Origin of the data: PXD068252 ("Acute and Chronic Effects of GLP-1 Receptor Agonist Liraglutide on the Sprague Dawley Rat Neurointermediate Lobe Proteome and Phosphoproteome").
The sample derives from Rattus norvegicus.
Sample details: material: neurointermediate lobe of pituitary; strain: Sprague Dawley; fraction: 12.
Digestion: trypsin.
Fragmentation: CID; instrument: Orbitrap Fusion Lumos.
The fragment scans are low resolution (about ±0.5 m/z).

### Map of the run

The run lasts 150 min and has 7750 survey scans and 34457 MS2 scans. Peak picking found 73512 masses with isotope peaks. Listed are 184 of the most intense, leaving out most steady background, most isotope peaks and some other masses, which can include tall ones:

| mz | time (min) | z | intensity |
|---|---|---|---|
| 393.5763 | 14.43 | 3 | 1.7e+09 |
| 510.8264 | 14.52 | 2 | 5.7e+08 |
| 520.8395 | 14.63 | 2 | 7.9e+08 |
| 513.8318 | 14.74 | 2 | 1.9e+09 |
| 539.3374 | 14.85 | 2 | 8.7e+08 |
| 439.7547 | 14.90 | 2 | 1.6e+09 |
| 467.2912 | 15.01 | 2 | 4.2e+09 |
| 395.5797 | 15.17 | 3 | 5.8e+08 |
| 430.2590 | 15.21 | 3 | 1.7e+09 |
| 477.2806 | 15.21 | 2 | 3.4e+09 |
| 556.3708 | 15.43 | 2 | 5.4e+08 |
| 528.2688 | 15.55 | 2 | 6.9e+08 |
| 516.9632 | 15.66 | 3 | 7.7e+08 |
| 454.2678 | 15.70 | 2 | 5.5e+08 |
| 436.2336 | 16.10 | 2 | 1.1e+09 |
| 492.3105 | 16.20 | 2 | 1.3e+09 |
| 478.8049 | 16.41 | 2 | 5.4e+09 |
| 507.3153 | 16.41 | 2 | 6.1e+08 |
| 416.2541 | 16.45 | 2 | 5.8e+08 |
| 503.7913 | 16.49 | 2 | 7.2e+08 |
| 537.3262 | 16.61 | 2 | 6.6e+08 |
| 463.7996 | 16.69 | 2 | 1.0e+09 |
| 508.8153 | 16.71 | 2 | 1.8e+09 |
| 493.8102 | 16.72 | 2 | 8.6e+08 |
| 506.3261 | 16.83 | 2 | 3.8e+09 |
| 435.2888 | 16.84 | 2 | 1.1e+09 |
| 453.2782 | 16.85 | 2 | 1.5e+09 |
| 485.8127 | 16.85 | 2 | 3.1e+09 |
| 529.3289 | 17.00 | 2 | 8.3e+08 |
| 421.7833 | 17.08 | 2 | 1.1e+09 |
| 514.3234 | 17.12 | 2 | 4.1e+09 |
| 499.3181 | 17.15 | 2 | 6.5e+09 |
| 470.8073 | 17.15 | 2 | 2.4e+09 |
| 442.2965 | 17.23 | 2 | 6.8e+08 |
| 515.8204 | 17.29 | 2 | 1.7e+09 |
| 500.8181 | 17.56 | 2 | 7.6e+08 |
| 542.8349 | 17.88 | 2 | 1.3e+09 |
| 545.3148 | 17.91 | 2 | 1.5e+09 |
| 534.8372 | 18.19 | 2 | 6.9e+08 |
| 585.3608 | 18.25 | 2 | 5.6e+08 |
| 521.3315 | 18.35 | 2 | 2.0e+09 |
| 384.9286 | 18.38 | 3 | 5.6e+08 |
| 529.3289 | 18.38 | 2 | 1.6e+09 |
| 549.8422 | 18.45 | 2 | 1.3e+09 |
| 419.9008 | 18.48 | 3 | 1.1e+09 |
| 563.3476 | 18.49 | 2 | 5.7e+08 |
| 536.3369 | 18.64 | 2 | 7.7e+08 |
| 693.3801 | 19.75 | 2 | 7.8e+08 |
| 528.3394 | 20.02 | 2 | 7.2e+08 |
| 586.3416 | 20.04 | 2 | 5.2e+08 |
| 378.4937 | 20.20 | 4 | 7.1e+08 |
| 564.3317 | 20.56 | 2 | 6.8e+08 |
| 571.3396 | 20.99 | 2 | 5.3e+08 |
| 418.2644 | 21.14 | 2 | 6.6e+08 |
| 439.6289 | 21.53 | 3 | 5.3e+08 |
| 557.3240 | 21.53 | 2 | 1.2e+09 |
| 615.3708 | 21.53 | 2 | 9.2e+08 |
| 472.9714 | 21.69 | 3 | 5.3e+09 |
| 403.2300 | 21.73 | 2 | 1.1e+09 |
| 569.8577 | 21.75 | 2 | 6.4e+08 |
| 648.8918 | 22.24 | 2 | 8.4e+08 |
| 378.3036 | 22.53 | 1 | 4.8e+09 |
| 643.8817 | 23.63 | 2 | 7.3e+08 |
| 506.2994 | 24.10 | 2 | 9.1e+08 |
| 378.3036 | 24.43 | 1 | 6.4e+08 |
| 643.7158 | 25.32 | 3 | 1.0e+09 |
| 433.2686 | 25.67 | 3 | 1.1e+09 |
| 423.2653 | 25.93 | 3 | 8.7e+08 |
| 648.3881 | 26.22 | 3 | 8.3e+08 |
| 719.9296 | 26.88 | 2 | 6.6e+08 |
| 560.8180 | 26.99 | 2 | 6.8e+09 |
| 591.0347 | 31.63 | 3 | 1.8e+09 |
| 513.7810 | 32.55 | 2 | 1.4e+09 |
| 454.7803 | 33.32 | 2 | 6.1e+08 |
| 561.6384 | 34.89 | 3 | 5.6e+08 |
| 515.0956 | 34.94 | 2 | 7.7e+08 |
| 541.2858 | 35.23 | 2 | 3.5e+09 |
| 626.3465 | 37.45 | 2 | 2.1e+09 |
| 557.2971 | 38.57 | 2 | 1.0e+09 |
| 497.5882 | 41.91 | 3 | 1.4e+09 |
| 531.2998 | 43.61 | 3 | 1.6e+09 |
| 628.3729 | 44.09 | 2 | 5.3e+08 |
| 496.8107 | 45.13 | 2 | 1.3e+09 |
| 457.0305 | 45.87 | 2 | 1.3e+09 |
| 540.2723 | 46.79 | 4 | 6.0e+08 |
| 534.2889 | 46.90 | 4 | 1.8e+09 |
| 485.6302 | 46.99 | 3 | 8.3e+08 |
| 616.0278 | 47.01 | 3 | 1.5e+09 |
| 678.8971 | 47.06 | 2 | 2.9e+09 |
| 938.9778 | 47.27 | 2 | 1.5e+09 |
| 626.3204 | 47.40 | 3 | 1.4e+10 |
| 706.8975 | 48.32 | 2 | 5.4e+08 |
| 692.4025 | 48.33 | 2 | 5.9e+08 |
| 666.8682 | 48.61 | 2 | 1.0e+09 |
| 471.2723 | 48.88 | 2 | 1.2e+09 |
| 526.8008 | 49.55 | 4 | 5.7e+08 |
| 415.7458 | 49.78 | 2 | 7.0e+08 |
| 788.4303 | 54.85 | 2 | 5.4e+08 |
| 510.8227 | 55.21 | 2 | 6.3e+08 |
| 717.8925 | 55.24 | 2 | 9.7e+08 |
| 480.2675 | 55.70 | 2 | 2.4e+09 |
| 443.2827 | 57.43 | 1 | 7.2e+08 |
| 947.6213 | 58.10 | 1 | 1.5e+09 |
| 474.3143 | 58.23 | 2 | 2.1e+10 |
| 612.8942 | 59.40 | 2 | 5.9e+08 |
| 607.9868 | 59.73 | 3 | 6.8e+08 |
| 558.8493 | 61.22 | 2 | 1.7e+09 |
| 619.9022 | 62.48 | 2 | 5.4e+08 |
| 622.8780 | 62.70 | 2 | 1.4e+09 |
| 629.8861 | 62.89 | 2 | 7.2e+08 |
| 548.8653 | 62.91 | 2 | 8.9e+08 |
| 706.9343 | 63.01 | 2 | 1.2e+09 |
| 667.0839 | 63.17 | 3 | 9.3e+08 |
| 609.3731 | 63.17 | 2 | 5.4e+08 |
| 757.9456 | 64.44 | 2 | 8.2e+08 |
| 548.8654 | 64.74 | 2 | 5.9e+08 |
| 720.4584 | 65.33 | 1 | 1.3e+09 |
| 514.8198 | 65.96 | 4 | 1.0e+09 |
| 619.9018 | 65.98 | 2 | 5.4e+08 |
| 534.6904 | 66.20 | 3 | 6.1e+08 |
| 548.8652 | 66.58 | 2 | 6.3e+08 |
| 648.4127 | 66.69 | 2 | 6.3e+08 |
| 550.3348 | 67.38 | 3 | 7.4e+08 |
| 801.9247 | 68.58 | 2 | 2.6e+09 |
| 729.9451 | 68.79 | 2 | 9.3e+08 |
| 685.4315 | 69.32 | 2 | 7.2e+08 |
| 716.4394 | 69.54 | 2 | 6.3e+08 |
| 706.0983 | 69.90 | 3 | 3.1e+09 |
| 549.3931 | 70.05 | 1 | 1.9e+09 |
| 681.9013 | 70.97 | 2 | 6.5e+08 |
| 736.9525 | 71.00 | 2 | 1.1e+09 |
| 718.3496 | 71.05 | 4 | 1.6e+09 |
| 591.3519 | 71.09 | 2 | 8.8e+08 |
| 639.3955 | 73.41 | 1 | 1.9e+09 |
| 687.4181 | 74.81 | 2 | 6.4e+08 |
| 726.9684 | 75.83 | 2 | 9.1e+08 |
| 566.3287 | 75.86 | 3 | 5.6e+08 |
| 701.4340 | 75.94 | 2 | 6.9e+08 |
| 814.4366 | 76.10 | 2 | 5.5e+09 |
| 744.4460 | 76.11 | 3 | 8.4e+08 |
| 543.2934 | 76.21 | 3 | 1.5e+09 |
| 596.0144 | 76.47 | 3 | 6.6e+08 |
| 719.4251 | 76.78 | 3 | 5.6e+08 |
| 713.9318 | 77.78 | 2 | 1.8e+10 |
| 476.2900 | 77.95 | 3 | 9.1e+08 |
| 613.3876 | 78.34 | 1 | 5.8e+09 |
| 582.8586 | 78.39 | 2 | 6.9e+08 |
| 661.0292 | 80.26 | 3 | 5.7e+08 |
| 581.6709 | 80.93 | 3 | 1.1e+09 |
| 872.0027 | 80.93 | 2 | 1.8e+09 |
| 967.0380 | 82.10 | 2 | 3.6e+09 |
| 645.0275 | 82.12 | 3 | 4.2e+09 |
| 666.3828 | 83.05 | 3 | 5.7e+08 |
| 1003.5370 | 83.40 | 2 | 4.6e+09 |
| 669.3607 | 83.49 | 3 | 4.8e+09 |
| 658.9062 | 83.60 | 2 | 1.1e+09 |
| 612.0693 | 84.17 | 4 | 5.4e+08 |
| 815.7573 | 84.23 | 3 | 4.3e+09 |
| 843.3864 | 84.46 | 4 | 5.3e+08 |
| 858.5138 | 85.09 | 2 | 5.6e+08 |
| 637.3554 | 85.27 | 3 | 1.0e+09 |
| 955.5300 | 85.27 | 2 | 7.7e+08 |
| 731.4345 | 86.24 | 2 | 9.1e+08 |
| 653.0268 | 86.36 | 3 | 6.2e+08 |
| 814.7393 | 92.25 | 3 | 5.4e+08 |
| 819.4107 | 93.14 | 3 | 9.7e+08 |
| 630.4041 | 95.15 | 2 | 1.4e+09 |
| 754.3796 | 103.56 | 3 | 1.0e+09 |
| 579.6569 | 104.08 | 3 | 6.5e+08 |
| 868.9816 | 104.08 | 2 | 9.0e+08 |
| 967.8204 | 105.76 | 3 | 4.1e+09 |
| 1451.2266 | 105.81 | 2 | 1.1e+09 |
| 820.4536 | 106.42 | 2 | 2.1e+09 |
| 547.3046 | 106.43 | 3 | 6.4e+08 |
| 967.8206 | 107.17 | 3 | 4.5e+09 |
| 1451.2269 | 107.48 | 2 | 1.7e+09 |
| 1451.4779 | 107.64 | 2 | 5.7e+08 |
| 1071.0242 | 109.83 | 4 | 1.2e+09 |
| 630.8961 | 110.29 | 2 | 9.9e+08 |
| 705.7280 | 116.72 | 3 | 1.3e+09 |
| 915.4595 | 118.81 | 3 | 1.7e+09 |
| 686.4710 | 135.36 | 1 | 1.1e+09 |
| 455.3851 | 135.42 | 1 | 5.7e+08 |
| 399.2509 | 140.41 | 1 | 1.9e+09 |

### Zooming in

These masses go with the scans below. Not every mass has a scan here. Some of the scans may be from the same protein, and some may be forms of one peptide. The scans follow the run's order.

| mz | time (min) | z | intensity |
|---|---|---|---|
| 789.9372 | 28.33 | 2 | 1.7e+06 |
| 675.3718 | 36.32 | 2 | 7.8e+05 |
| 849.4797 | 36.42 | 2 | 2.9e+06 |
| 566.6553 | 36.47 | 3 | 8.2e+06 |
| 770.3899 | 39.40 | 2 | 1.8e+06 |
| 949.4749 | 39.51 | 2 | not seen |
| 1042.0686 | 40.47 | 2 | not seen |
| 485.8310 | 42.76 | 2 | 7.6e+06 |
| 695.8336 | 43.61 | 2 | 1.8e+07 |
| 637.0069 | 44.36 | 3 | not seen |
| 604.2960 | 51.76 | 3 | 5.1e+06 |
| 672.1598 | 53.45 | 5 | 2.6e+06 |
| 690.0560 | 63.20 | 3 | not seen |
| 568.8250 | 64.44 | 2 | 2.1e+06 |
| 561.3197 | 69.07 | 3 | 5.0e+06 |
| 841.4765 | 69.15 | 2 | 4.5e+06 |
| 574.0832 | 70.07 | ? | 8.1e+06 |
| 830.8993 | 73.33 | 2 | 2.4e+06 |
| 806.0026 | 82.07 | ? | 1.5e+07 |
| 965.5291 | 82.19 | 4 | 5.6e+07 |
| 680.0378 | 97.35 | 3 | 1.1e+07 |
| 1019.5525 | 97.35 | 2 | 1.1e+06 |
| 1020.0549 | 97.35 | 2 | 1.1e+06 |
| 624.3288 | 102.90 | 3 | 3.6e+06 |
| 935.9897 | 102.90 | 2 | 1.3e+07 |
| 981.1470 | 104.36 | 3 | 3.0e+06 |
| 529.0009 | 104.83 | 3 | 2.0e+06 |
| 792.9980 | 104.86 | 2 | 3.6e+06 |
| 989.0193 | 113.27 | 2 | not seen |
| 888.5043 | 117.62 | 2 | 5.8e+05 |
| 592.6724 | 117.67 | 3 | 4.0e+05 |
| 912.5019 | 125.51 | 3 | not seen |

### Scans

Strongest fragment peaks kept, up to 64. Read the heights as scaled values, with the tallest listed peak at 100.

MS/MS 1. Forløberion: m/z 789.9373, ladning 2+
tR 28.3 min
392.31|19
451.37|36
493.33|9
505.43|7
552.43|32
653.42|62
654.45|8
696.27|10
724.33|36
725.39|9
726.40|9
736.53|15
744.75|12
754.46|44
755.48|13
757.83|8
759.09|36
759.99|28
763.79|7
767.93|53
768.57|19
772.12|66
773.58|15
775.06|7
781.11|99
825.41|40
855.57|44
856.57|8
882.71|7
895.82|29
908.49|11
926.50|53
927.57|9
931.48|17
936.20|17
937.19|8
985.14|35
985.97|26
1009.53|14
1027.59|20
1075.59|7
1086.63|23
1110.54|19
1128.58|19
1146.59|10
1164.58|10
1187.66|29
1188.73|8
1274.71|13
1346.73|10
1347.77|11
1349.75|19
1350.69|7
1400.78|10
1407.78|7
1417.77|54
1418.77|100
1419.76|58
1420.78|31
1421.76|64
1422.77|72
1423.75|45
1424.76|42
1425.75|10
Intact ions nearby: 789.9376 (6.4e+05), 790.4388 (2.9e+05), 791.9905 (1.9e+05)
Candidates: {"(tmtpro)-STC(cam)ATTTTK(tmtpro)": "99%"}
Protein: Shroom family member 3 (Shroom3, A0ABK0LXV9)
Fragment annotation: precursor-H2O 2+ 781.11, y3 653.42, y6 or b6 926.50, y4 754.46, y5 855.57, b5 825.41, y1 451.37, b4 724.33, y2 552.43, y8 1187.66, y7 1086.63, b7 1027.59, b1 392.31, b8-H2O 1110.54, b8 1128.58, y4-H2O 736.53, b7-H2O 1009.53, y4 13C 755.48, b6-H2O 908.49, b2 493.33, b4 13C 725.39, y8 13C 1188.73, y3 13C 654.45, y5 13C 856.57

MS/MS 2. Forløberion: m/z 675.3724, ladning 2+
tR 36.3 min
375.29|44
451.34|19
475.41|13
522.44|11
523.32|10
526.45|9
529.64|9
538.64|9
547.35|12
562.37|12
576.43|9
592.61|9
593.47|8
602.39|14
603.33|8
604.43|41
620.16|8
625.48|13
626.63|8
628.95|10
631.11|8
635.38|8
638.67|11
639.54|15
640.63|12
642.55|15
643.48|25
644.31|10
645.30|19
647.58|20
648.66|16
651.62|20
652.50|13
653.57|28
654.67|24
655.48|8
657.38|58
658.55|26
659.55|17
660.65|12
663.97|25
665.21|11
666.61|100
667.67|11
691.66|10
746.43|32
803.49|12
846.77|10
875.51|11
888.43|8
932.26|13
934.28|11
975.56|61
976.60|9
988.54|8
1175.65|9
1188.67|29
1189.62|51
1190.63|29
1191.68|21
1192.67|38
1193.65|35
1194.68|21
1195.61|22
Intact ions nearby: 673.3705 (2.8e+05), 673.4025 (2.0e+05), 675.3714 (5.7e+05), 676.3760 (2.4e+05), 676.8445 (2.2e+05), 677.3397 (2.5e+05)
Candidates: {"(tmtpro)-GLEAQGDTVR": "99%"}
Protein: TNF superfamily member 13 (Tnfsf13, A0ABK0LXC4)
Fragment annotation: precursor-H2O 2+ 666.61, b7 975.56, b4-H2O 657.38, y3 375.29, b3 604.43, y7 746.43, b4-H2O 13C 658.55, b2 475.41, b5 803.49, y5 547.35, y8 875.51, b7 13C 976.60, b9 1175.65, a3 576.43, y9 988.54

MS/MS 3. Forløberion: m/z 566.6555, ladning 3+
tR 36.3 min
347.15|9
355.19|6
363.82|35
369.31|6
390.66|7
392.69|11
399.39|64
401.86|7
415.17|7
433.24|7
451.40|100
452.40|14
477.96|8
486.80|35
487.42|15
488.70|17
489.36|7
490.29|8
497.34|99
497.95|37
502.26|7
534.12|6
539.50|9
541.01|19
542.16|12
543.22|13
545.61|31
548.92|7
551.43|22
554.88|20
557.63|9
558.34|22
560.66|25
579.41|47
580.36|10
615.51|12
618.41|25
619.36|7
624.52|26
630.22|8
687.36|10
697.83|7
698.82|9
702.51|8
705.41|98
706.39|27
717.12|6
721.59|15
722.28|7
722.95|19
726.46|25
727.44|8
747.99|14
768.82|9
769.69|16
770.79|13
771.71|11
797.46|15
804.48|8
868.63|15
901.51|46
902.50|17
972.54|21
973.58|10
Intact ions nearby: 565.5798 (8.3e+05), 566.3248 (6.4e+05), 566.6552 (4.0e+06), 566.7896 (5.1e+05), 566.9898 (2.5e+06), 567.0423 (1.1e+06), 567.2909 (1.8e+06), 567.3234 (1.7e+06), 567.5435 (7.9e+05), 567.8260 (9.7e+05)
Candidates: {"(tmtpro)-GQGASPVAM(ox)QK(tmtpro)": "99%"}
Protein: Vinculin (Vcl, P85972)
Fragment annotation: y1 or b7 2+ 451.40, y6 2+ 497.34, b5 705.41, y4 2+ 399.39, y2 579.41, b7 901.51, b8 2+ 486.80, y3 2+ 363.82, b5 13C 706.39, b10 2+ 624.52, b4 618.41, y3 726.46, b9-H2O 2+ 551.43, b8 972.54, y7 2+ 541.01, b7 13C 902.50, y4 797.46, b10-H2O 2+ 615.51, b5-H2O 687.36, b8 13C 973.58, y2 13C 580.36, b2 490.29, y3 13C 727.44, b8-H2O 2+ 477.96, y1-H2O 433.24, b6 2+ 401.86, b4 13C 619.36

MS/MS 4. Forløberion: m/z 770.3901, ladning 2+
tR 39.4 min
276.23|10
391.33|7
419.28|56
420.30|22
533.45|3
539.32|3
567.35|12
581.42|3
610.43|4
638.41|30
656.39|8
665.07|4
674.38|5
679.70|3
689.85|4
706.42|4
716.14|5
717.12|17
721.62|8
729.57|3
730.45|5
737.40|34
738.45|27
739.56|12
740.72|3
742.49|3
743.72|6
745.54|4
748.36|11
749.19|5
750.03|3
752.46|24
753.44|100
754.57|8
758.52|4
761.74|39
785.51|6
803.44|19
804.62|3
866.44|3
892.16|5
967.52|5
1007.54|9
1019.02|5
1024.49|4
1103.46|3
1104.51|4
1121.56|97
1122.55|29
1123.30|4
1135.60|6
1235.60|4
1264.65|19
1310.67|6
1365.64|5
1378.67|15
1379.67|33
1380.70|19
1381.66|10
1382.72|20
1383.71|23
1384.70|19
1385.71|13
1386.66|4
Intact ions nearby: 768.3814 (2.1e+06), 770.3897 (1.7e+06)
Candidates: {"(tmtpro)-NPGTEGFQETR": "99%"}
Protein: Unc-79 homolog, NALCN channel complex subunit (Unc79, A0A8I5ZNV0)
Fragment annotation: y10 1121.56, b1 419.28, precursor-H2O 2+ 761.74, y6 737.40, y10 13C 1122.55, b1 13C 420.30, b9 1264.65, b5 803.44, y2 276.23, b7 1007.54, b4-H2O 656.39, a1 391.33, b5-H2O 785.51, b8 1135.60, b4 674.38, y8 967.52, b10 1365.64, y9 1024.49, y10-NH3 1104.51, b5 13C 804.62, y4 533.45, y10-H2O 1103.46, y7 866.44

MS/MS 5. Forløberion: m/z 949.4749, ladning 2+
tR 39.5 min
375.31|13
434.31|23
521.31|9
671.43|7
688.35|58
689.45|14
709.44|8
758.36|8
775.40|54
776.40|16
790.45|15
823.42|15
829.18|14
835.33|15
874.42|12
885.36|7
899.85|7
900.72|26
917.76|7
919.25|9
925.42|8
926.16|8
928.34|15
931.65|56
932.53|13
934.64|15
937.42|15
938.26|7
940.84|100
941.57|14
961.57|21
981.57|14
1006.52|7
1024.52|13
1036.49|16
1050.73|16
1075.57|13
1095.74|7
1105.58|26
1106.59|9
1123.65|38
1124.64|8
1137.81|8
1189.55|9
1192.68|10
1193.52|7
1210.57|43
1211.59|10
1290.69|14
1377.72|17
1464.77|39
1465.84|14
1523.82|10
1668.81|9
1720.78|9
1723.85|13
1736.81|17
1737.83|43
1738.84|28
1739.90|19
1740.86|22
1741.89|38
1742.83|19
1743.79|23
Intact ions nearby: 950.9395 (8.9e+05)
Candidates: {"(tmtpro)-ESSTNNSVSPSESLR": "99%"}
Protein: Transducin-like enhancer protein 3 (Tle3, Q9JIT3)
Fragment annotation: precursor-H2O 2+ 940.84, y6 688.35, y7 775.40, b9 1210.57, y14 1464.77, b8 1123.65, b8-H2O 1105.58, b1 434.31, y9 961.57, y13 1377.72, y7 13C 776.40, b5 823.42, b6 937.42, y6 13C 689.45, y14 13C 1465.84, y12 1290.69, y3 375.31, y10 1075.57, b14 1723.85, b7 1024.52, y8 874.42, b9 13C 1211.59, b9-H2O 1192.68, b12 1523.82, b2 521.31, y11 1189.55, b4 709.44, b8 13C 1124.64, y6-NH3 671.43, b6 13C 938.26, b7-H2O 1006.52, a8 1095.74

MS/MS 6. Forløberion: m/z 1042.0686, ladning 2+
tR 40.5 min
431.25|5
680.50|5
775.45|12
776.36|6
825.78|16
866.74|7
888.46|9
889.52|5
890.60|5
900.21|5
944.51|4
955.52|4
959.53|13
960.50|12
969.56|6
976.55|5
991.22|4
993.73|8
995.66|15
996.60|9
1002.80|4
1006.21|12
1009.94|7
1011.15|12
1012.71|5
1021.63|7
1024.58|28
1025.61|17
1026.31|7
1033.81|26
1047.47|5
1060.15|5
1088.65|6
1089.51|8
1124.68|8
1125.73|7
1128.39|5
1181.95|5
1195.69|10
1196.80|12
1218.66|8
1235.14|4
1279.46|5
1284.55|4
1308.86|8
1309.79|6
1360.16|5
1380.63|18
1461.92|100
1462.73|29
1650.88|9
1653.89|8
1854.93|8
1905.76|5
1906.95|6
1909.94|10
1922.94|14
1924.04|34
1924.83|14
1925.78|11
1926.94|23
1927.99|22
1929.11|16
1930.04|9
Candidates: {"(tmtpro)-EK(tmtpro)EEALSQEQQR": "90%"}
Protein: Huntingtin interacting protein 1 related (Hip1r, F1LML7)
Fragment annotation: y11 2+ 825.78, b3 995.66, y8 959.53, y6 775.45, b5 1195.69, b3 13C 996.60, y7 888.46, b4 1124.68, b6 1308.86, b2 866.74, b4 13C 1125.73, y9 1088.65, y6 13C 776.36, b6 13C 1309.79, y7 13C 889.52, y3 431.25

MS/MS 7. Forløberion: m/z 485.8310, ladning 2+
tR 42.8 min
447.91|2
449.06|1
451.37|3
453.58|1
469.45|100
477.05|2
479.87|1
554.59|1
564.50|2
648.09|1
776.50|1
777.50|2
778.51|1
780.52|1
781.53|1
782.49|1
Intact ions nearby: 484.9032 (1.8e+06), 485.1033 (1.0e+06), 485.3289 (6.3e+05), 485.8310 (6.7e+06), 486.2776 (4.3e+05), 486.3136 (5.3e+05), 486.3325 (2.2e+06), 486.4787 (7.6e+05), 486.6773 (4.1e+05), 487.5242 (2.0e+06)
Candidates: no peptide assigned

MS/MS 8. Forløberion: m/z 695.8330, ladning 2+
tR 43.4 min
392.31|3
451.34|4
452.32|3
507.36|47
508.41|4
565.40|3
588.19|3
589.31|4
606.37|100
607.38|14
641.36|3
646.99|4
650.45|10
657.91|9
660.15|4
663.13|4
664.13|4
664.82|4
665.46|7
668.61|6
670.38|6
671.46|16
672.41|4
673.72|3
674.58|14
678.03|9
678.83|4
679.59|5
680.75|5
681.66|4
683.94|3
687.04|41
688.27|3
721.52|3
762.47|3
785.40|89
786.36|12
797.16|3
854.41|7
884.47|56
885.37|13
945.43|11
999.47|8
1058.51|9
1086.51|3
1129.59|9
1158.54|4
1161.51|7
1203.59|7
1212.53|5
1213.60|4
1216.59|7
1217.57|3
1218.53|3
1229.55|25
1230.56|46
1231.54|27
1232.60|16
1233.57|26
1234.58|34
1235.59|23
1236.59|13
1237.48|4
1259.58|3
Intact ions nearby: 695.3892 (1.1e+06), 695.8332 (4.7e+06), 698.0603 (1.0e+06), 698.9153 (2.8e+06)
Candidates: {"(tmtpro)-SDYDC(cam)IASR": "99%"}
Protein: RNA helicase (Ddx3y, A0A8I6A7A4)
Fragment annotation: y5 606.37, b4 785.40, y7 884.47, b2 507.36, precursor-H2O 2+ 687.04, y5 13C 607.38, y7 13C 885.37, b4 13C 786.36, b5 945.43, b7 1129.59, b6 1058.51, y8 999.47, b8 1216.59, b3 670.38, b2 13C 508.41, y5-NH3 589.31, b1 392.31, b8 13C 1217.57, y6 721.52

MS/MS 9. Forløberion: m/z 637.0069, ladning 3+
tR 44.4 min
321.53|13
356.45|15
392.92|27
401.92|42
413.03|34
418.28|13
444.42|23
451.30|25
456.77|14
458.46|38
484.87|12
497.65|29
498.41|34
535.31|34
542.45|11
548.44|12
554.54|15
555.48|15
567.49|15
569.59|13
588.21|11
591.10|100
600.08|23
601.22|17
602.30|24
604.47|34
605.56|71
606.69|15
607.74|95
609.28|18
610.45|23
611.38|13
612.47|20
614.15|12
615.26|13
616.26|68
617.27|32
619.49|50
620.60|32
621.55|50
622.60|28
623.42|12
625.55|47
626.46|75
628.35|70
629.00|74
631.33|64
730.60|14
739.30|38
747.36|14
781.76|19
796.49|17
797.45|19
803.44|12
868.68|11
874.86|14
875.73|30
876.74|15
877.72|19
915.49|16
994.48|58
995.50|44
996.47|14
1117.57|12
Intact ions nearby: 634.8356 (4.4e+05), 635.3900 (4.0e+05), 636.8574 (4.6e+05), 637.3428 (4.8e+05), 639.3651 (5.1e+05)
Candidates: {"(tmtpro)-LHSC(cam)LPADTLQGHR": "99%"}
Protein: Huntingtin interacting protein 1 related (Hip1r, F1LML7)
Fragment annotation: precursor-H2O 3+ 631.33, y9 994.48, y9 13C 995.50, b4 2+ 401.92, b5 2+ 458.46, y5 610.45, b8 2+ 600.08, b5 915.49, y6 2+ 356.45, y10 2+ 554.54, b1 418.28, b7 2+ 542.45

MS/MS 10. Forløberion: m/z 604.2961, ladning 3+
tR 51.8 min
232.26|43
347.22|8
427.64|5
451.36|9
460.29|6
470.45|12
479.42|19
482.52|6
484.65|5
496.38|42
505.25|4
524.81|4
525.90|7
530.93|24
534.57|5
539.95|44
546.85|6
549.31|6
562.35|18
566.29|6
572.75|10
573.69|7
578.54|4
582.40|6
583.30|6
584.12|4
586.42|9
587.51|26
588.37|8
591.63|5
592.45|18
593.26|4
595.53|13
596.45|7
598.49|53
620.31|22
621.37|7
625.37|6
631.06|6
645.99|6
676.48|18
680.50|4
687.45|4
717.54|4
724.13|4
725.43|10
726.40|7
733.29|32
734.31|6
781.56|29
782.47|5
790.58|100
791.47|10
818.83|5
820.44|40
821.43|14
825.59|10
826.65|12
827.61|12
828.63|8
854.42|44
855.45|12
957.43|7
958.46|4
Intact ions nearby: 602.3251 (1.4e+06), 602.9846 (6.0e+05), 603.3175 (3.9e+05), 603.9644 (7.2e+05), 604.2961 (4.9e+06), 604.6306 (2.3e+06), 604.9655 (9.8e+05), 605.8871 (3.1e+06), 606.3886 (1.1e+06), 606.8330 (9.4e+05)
Candidates: {"(tmtpro)-QEYEHSIC(cam)IN(deam)GR": "99%"}
Protein: Complement factor H (Cfh, Q91YB6)
Fragment annotation: b10 2+ 790.58, precursor-H2O 3+ 598.49, b6 2+ 539.95, b4 854.42, y2 232.26, b5 2+ 496.38, y7 820.44, y6 or b9 2+ 733.29, b10-H2O 2+ 781.56, b7-H2O 2+ 587.51, b6-H2O 2+ 530.93, y5 620.31, y8 2+ 479.42, b2 562.35, b8 2+ 676.48, y7 13C 821.43, b4 13C 855.45, y8-H2O 2+ 470.45, b3 725.43, y3 347.22, y8 957.43, y5 13C 621.37, y10 2+ 625.37, y4 460.29, b11 2+ 818.83, y8 13C 958.46

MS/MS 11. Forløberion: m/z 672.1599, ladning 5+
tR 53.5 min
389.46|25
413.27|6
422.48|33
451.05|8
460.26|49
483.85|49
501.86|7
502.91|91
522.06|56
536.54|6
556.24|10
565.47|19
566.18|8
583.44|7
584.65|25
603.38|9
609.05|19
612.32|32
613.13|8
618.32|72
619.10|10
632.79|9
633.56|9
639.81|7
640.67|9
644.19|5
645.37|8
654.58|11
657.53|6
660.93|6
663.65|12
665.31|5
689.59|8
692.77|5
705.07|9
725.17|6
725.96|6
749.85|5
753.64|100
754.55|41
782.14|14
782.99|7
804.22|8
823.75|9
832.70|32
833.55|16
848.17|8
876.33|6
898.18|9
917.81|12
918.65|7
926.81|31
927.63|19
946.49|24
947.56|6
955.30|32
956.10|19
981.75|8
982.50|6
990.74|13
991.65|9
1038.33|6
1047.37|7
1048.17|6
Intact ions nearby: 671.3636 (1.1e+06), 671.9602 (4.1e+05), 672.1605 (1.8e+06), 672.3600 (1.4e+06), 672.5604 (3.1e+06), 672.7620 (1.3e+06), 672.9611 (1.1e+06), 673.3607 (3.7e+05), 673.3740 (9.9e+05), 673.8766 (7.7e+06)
Candidates: {"(tmtpro)-K(tmtpro)QHYVLAGGMGTPGEEEPSRPSPAPR": "85%"}
Protein: Huntingtin interacting protein 1 related (Hip1r, F1LML7)
Fragment annotation: y14 2+ or b8 2+ 753.64, y14 3+ 502.91, y18 3+ 618.32, y16 2+ 832.70, y19 2+ 955.30, y18 2+ or b12 2+ 926.81, b9 2+ 782.14, y20 2+ 990.74, y13 2+ 705.07, b5 2+ 632.79, y17 2+ 898.18, y15 2+ 804.22, b6 2+ 689.59, b4 2+ 583.44, b3 2+ 501.86

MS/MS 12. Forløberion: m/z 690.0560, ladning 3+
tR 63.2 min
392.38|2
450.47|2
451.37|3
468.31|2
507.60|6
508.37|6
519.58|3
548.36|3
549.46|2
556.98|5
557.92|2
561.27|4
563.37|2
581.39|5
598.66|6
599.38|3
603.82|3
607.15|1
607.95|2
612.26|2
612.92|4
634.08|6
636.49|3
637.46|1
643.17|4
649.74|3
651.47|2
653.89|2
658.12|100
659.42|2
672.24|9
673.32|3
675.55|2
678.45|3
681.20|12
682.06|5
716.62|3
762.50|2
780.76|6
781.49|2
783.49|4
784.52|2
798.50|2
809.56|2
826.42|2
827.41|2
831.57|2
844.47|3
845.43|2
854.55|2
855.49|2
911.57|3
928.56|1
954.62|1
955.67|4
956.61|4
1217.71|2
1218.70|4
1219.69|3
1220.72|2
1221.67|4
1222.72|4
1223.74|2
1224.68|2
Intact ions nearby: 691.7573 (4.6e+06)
Candidates: {"(tmtpro)-SEQLHNVTAFQGK(tmtpro) via the M+1 peak": "95%"}
Protein: Deubiquitinating protein VCPIP1 (Vcpip1, Q8CF97)
Fragment annotation: b7 2+ 556.98, y4 783.49, y6 955.67, y1 451.37, b10 2+ 716.62, y3 636.49, y5 854.55, y4 13C 784.52, y3 13C 637.46

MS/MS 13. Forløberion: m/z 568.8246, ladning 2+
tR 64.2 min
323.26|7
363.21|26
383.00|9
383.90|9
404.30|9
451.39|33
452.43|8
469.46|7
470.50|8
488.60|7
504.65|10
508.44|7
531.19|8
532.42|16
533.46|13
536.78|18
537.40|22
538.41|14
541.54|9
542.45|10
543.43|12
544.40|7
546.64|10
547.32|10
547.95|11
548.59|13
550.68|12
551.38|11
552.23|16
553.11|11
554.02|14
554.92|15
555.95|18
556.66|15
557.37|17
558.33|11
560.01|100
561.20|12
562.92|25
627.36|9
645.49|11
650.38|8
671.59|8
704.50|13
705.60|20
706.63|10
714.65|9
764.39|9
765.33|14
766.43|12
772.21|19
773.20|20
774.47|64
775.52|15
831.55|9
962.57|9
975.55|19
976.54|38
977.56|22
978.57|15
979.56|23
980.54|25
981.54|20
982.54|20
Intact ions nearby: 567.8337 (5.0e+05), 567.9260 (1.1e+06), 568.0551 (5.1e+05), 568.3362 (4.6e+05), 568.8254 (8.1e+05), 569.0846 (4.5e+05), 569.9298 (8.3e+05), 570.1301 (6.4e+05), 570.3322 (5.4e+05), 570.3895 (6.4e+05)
Candidates: {"(tmtpro)-GGLLEGMR": "98%"}
Protein: Shroom family member 3 (Shroom3, A0ABK0LXV9)
Fragment annotation: precursor-H2O 2+ 560.01, b5 774.47, y3 363.21, b3 532.42, b4 645.49, b4-H2O 627.36, b7 962.57, b6 831.55

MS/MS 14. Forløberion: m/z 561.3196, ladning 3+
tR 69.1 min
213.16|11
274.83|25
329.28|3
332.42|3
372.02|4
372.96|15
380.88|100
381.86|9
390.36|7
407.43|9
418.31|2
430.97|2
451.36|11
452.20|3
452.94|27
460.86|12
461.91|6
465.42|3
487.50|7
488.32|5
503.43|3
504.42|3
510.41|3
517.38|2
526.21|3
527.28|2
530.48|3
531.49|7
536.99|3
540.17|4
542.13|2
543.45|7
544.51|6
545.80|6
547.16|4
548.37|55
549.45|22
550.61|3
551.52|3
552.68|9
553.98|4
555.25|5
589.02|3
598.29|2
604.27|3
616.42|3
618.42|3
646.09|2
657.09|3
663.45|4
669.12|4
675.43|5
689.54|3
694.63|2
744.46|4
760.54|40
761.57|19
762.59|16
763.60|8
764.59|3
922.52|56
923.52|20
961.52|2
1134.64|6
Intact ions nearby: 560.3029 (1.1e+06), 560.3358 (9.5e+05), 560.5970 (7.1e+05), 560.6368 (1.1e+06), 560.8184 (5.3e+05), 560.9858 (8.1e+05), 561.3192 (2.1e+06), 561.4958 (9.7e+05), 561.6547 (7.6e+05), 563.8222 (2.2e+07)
Candidates: {"(tmtpro)-ILSGSC(cam)PDPK(tmtpro)": "99%"}
Protein: Deubiquitinating protein VCPIP1 (Vcpip1, Q8CF97)
Fragment annotation: y4 2+ 380.88, b6 922.52, y2 548.37, y4 760.54, b6-H2O 2+ 452.94, y2 2+ 274.83, y2 13C 549.45, b6 13C 923.52, y4 13C 761.57, b5-H2O 2+ 372.96, y5 2+ 460.86, y1 451.36, a1 390.36, b8 1134.64, b4 675.43, y3 663.45, b9 2+ 616.42, b3 618.42, b7 2+ 510.41, y1 13C 452.20, a2 503.43, b1 418.31

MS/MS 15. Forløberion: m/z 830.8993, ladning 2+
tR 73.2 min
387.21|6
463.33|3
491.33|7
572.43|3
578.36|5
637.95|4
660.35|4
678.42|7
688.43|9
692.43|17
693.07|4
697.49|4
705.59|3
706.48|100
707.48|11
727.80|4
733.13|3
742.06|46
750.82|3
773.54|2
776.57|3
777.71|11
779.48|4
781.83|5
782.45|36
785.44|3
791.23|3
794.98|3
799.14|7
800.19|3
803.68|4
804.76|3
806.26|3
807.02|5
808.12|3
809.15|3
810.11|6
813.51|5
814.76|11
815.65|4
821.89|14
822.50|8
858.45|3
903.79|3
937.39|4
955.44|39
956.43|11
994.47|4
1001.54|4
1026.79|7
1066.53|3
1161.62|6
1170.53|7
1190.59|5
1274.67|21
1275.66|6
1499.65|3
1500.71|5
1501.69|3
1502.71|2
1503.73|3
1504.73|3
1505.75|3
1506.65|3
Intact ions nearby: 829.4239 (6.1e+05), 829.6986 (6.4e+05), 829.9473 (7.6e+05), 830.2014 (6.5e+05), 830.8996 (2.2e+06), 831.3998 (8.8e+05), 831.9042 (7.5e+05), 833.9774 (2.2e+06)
Candidates: {"(tmtpro)-WSQPPTC(cam)LHAC(cam)": "99%"}
Protein: Complement factor H (Cfh, Q91YB6)
Fragment annotation: b3 706.48, b10 2+ 742.06, y8 955.44, b8 1274.67, precursor-H2O 2+ 821.89, b3 13C 707.48, y8 13C 956.43, b3-H2O 688.43, y10 1170.53, b1 491.33, a3 678.42, b7 1161.62, y3 387.21, b8 13C 1275.66, b2 578.36, y8-H2O 937.39, b6 1001.54, y5 660.35, y7 858.45, y9-NH3 1066.53, b4-H2O 785.44, a1 463.33

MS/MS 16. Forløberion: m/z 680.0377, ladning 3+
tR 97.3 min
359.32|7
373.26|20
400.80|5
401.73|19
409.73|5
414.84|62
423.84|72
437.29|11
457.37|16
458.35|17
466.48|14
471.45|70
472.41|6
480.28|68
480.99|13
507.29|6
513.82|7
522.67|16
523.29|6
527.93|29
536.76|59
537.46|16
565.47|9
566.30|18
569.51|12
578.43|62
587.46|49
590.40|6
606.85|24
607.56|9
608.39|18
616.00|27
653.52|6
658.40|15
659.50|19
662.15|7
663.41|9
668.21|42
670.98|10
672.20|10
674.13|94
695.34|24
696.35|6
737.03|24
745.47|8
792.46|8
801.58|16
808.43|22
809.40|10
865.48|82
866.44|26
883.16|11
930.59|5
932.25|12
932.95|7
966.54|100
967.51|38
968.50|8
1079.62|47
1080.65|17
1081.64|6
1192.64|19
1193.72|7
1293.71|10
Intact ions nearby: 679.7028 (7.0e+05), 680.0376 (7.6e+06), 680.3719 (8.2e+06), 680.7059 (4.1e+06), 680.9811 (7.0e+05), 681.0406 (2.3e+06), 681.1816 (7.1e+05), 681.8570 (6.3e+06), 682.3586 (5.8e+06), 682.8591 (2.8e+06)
Candidates: {"(tmtpro)-MATHTLITGLEEYVR": "99%"}
Protein: Large proline-rich protein BAG6 (Bag6, Q6MG49)
Fragment annotation: y8 966.54, precursor-H2O 3+ 674.13, y7 865.48, b5 2+ 423.84, b6 2+ 480.28, b8-H2O 2+ 578.43, b7 2+ 536.76, b8 2+ 587.46, y9 1079.62, y8 13C 967.51, b7-H2O 2+ 527.93, b9 2+ 616.00, y7 13C 866.44, b11 2+ 737.03, y5 695.34, b9-H2O 2+ 606.85, y6 808.43, b4 2+ 373.26, y10 1192.64, y4 566.30, b3 608.39, y9 13C 1080.65, b12 2+ 801.58, y3 437.29, b13 2+ 883.16, y11 1293.71, y6 13C 809.40, b10-H2O 2+ 663.41, b4 745.47, b12-H2O 2+ 792.46, y10 13C 1193.72, b3-H2O 590.40, y5 13C 696.35, b2 507.29

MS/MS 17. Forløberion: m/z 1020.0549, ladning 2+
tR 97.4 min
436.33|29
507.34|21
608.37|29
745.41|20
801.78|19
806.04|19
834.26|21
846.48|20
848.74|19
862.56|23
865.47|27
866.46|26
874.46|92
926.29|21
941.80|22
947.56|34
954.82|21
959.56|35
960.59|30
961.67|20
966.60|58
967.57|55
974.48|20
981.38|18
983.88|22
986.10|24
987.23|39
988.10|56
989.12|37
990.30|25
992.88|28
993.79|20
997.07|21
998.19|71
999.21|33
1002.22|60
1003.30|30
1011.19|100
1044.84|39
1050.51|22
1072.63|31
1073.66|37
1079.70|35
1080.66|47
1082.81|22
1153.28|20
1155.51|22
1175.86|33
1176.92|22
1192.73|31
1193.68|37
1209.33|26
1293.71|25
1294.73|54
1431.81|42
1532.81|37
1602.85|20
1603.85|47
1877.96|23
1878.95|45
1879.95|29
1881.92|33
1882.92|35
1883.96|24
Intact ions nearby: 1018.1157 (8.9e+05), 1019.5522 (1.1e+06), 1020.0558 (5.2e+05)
Candidates: {"(tmtpro)-MATHTLITGLEEYVR via the M+1 peak": "99%"}
Protein: Large proline-rich protein BAG6 (Bag6, Q6MG49)
Fragment annotation: y8 966.60, b6 959.56, y9 1079.70, b7 1072.63, y10 1192.73, b1 436.33, b3 608.37, y7 865.47, y11 1293.71, b6-H2O 941.80, b2 507.34, b5 846.48, b4 745.41, y14 1602.85, b12 2+ or y14 2+ 801.78

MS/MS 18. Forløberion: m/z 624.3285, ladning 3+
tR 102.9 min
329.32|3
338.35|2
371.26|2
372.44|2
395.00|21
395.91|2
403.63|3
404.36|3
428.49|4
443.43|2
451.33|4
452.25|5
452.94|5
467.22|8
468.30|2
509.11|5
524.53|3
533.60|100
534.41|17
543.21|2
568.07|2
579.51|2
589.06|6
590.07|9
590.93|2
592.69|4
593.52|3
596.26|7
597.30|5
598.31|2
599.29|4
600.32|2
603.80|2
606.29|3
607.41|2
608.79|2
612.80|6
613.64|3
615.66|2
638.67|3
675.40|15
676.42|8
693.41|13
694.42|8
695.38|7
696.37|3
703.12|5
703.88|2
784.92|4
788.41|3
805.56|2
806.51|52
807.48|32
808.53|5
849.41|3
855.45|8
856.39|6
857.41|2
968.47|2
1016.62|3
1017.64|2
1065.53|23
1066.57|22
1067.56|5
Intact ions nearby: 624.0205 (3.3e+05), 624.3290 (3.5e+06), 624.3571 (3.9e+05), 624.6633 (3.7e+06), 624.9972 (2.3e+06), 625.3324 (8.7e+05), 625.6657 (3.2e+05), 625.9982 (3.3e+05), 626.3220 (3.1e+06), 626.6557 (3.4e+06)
Candidates: {"(tmtpro)-WTTLPIC(cam)VEYER": "99%"}
Protein: Complement factor H (Cfh, Q91YB6)
Fragment annotation: y8 2+ 533.60, b4 806.51, b4 13C 807.48, y8 1065.53, b3-H2O 675.40, b3 693.41, y9 2+ 590.07, y3 467.22, y6 855.45, b3-H2O 13C 676.42, y4 596.26, b6 1016.62, y3 13C 468.30, y7 968.47, b6 13C 1017.64

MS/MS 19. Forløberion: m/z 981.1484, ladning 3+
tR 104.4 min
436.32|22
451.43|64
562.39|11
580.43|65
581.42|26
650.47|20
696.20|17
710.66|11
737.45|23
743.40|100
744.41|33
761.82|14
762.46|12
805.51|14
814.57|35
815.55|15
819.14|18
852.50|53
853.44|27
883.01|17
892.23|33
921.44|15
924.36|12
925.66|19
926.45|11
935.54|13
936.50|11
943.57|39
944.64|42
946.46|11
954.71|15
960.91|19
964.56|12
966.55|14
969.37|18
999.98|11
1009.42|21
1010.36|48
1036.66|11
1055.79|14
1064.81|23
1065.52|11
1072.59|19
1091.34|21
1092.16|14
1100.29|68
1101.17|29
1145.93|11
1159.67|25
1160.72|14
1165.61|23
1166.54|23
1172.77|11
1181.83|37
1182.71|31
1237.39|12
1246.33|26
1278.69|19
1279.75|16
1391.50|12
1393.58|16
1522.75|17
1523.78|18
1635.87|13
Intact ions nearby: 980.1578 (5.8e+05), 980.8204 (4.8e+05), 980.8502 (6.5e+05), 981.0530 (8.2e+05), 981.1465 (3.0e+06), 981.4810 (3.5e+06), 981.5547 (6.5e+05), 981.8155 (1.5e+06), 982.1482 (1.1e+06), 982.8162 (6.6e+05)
Candidates: {"(tmtpro)-MTLSDPSELDELM(ox)SEEAYEK(tmtpro)": "99%"}
Protein: Glycine cleavage system H protein, mitochondrial (Gcsh, Q5I0P2)
Fragment annotation: y3 743.40, b17 2+ 1100.29, y2 580.43, y1 451.43, b5 852.50, y13-H2O 2+ 944.64, y5 943.57, b18 2+ 1181.83, y4 814.57, b13 2+ 892.23, y3 13C 744.41, b5 13C 853.44, b19 2+ 1246.33, y2 13C 581.42, y7 1159.67, b16 2+ 1064.81, b4 737.45, b8 1165.61, b1 436.32, b3 650.47, b9 1278.69, y6 1072.59, b11 13C 1523.78, b11 1522.75, b13-H2O 2+ 883.01, b9 13C 1279.75, y4 13C 815.55, b11 2+ 761.82, y7 13C 1160.72, b12 1635.87, b14 2+ 935.54, b18-H2O 2+ 1172.77, y2-H2O 562.39, b15 2+ 999.98, b7 or y15-H2O 2+ 1036.66, y9 2+ 710.66

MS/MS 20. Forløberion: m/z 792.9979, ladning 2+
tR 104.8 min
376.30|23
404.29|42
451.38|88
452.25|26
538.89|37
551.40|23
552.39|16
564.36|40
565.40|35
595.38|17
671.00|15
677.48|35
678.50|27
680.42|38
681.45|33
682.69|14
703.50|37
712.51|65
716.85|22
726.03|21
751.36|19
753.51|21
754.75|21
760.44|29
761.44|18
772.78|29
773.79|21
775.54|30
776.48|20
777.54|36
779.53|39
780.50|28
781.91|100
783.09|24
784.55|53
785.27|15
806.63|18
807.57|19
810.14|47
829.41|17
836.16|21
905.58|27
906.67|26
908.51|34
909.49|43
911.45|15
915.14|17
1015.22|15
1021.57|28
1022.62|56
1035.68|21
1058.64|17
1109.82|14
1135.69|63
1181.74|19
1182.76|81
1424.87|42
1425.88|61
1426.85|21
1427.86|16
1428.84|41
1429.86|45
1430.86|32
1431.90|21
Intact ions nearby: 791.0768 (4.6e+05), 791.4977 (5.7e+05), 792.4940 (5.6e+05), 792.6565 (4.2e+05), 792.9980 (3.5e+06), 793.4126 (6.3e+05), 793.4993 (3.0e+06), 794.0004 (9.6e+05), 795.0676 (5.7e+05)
Candidates: {"(tmtpro)-VFEVELLK(tmtpro)": "98%"}
Protein: peptidylprolyl isomerase (Fkbp2, D3ZZR9)
Fragment annotation: y1 451.38, b1 404.29, y2 564.36, b4 779.53, b3 680.42, y3 677.48, b5 908.51, b6 1021.57, y5 905.58, y1 13C 452.25, b2 551.40, a1 376.30, y7 1181.74, y4 806.63

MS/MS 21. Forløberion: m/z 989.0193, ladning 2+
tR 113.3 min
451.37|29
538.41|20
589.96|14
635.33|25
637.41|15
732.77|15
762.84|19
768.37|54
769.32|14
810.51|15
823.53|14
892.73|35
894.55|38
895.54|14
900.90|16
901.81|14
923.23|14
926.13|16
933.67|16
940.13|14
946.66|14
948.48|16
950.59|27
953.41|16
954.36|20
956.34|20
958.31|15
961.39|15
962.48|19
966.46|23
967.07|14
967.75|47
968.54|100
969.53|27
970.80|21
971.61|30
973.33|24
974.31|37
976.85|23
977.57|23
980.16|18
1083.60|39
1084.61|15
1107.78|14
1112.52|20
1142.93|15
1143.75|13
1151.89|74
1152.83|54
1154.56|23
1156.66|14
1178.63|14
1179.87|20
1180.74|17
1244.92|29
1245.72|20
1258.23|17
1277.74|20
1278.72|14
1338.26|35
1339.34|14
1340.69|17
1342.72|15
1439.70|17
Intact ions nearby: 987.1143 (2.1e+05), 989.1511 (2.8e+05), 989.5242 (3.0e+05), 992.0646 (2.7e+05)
Candidates: {"(tmtpro)-SQDWFDAWVSK(tmtpro)": "99%"}
Protein: Oxysterol-binding protein (Osbpl6, A6HMH4)
Fragment annotation: b5 968.54, b6 1083.60, y5 894.55, y1 451.37, b5 13C 969.53, b5-H2O 950.59, b3 635.33, b7 1154.56, y2 538.41, precursor-H2O 2+ 980.16, b8 1340.69, b9 1439.70, y8 1342.72, y3 637.41, b6 13C 1084.61, y5 13C 895.54, y4 823.53, y7 1156.66

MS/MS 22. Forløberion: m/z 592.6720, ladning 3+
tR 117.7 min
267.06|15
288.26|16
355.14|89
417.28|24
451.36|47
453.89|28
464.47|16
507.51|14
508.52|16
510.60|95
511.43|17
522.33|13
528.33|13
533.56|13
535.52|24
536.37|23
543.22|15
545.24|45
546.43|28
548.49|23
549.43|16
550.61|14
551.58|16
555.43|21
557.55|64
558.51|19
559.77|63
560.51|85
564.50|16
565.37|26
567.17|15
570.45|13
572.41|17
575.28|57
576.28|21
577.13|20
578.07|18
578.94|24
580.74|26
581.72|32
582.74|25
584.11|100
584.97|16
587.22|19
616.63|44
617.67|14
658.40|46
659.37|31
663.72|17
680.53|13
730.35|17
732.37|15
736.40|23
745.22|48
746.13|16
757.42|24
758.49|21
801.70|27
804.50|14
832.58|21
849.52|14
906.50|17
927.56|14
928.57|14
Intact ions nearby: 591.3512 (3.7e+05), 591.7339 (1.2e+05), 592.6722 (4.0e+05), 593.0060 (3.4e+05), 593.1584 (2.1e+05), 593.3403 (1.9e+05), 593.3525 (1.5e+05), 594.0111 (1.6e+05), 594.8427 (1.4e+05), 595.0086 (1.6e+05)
Candidates: {"(tmtpro)-MDQGIGLVLQELR": "99%"}
Protein: N-sulfoglucosamine sulfohydrolase (Sgsh, A0A8I5ZZ84)
Fragment annotation: b7 2+ 510.60, b8 2+ 559.77, b11 2+ 745.22, y5 658.40, y4 545.24, b9 2+ 616.63, b6 2+ 453.89, b12 2+ 801.70, y6 757.42, y3 417.28, b4 736.40, b6 906.50, y2 288.26, y8 2+ 464.47, b5 849.52, y8 927.56, b10 2+ 680.53

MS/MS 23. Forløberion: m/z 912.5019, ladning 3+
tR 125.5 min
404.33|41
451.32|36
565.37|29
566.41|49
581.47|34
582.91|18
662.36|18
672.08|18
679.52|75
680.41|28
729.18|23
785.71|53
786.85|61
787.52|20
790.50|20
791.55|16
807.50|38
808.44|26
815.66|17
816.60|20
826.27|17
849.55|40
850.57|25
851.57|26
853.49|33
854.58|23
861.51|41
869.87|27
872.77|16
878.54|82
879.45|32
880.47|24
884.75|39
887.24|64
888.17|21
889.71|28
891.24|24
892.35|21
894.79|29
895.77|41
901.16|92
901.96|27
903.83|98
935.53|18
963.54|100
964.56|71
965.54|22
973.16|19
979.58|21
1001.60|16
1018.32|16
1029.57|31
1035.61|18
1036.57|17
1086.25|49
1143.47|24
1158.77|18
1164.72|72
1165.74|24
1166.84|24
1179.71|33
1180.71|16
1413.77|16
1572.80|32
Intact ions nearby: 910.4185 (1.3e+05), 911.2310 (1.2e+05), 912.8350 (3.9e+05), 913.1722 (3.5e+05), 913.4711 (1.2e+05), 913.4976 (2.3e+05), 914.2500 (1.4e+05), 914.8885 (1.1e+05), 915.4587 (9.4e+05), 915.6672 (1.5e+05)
Candidates: {"(tmtpro)-VPWEFPPDTTLLDLQNNK(tmtpro)": "90%"}
Protein: Decorin (Dcn, Q01129)
Fragment annotation: b5 963.54, y3 679.52, b5 13C 964.56, y13 2+ 887.24, b11-H2O 2+ 785.71, b16 2+ 1086.25, b1 404.33, y4 807.50, y1 451.32, y2 565.37, y3 13C 680.41, y4 13C 808.44, b17 2+ 1143.47, b4 816.60, y6 1035.61, a5 935.53, y3-NH3 662.36

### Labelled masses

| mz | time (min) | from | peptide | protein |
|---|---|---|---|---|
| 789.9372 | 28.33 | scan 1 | (tmtpro)-STC(cam)ATTTTK(tmtpro) | Shroom3 |
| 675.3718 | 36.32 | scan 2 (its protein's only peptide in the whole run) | (tmtpro)-GLEAQGDTVR | Tnfsf13 (rests on one peptide) |
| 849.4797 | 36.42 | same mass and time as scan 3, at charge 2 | (tmtpro)-GQGASPVAM(ox)QK(tmtpro) | Vcl |
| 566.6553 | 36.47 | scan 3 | (tmtpro)-GQGASPVAM(ox)QK(tmtpro) | Vcl |
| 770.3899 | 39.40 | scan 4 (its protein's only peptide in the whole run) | (tmtpro)-NPGTEGFQETR | Unc79 (rests on one peptide) |
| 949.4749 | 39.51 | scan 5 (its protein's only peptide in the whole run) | (tmtpro)-ESSTNNSVSPSESLR | Tle3 (rests on one peptide) |
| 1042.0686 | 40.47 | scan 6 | (tmtpro)-EK(tmtpro)EEALSQEQQR | Hip1r |
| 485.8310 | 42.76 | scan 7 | unassigned | - |
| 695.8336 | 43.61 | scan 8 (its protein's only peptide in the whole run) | (tmtpro)-SDYDC(cam)IASR | Ddx3y (rests on one peptide) |
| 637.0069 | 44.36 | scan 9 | (tmtpro)-LHSC(cam)LPADTLQGHR | Hip1r |
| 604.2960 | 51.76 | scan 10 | (tmtpro)-QEYEHSIC(cam)IN(deam)GR | Cfh |
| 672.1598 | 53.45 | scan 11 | (tmtpro)-K(tmtpro)QHYVLAGGMGTPGEEEPSRPSPAPR | Hip1r |
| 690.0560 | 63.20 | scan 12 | (tmtpro)-SEQLHNVTAFQGK(tmtpro) via the M+1 peak | Vcpip1 |
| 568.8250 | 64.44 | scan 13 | (tmtpro)-GGLLEGMR | Shroom3 |
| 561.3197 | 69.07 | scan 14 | (tmtpro)-ILSGSC(cam)PDPK(tmtpro) | Vcpip1 |
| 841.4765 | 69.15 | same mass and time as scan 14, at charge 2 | (tmtpro)-ILSGSC(cam)PDPK(tmtpro) | Vcpip1 |
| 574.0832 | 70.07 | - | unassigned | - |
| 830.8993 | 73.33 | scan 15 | (tmtpro)-WSQPPTC(cam)LHAC(cam) | Cfh |
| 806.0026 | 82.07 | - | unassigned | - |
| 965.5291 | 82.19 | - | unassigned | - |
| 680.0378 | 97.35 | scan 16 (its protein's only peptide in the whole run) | (tmtpro)-MATHTLITGLEEYVR | Bag6 (rests on one peptide) |
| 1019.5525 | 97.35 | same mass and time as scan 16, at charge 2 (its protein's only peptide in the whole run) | (tmtpro)-MATHTLITGLEEYVR | Bag6 (rests on one peptide) |
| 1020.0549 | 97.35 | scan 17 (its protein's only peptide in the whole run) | (tmtpro)-MATHTLITGLEEYVR via the M+1 peak | Bag6 (rests on one peptide) |
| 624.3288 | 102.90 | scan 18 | (tmtpro)-WTTLPIC(cam)VEYER | Cfh |
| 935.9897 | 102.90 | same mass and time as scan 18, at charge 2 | (tmtpro)-WTTLPIC(cam)VEYER | Cfh |
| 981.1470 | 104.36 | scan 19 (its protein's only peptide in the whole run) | (tmtpro)-MTLSDPSELDELM(ox)SEEAYEK(tmtpro) | Gcsh (rests on one peptide) |
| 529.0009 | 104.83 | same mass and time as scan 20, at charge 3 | (tmtpro)-VFEVELLK(tmtpro) | Fkbp2 |
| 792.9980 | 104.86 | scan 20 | (tmtpro)-VFEVELLK(tmtpro) | Fkbp2 |
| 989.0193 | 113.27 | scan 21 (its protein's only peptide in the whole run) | (tmtpro)-SQDWFDAWVSK(tmtpro) | Osbpl6 (rests on one peptide) |
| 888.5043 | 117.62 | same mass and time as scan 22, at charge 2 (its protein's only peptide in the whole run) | (tmtpro)-MDQGIGLVLQELR | Sgsh (rests on one peptide) |
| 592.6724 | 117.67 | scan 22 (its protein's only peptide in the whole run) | (tmtpro)-MDQGIGLVLQELR | Sgsh (rests on one peptide) |
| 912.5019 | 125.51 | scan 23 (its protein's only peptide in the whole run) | (tmtpro)-VPWEFPPDTTLLDLQNNK(tmtpro) | Dcn (rests on one peptide) |

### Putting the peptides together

- Scans 1 and 13: 2 peptides of Shroom family member 3 (Shroom3, A0ABK0LXV9). These scans cover residues 293-300 and 693-701 of its 1987 residues.
- Scans 6, 9 and 11: 3 peptides of Huntingtin interacting protein 1 related (Hip1r, F1LML7). These scans cover residues 237-250, 580-591 and 1011-1036 of its 1073 residues.
- Scans 10, 15 and 18: 3 peptides of Complement factor H (Cfh, Q91YB6). These scans cover residues 677-688, 784-795 and 1164-1174 of its 1236 residues.
- Scans 12 and 14: 2 peptides of Deubiquitinating protein VCPIP1 (Vcpip1, Q8CF97). These scans cover residues 43-52 and 1015-1027 of its 1221 residues.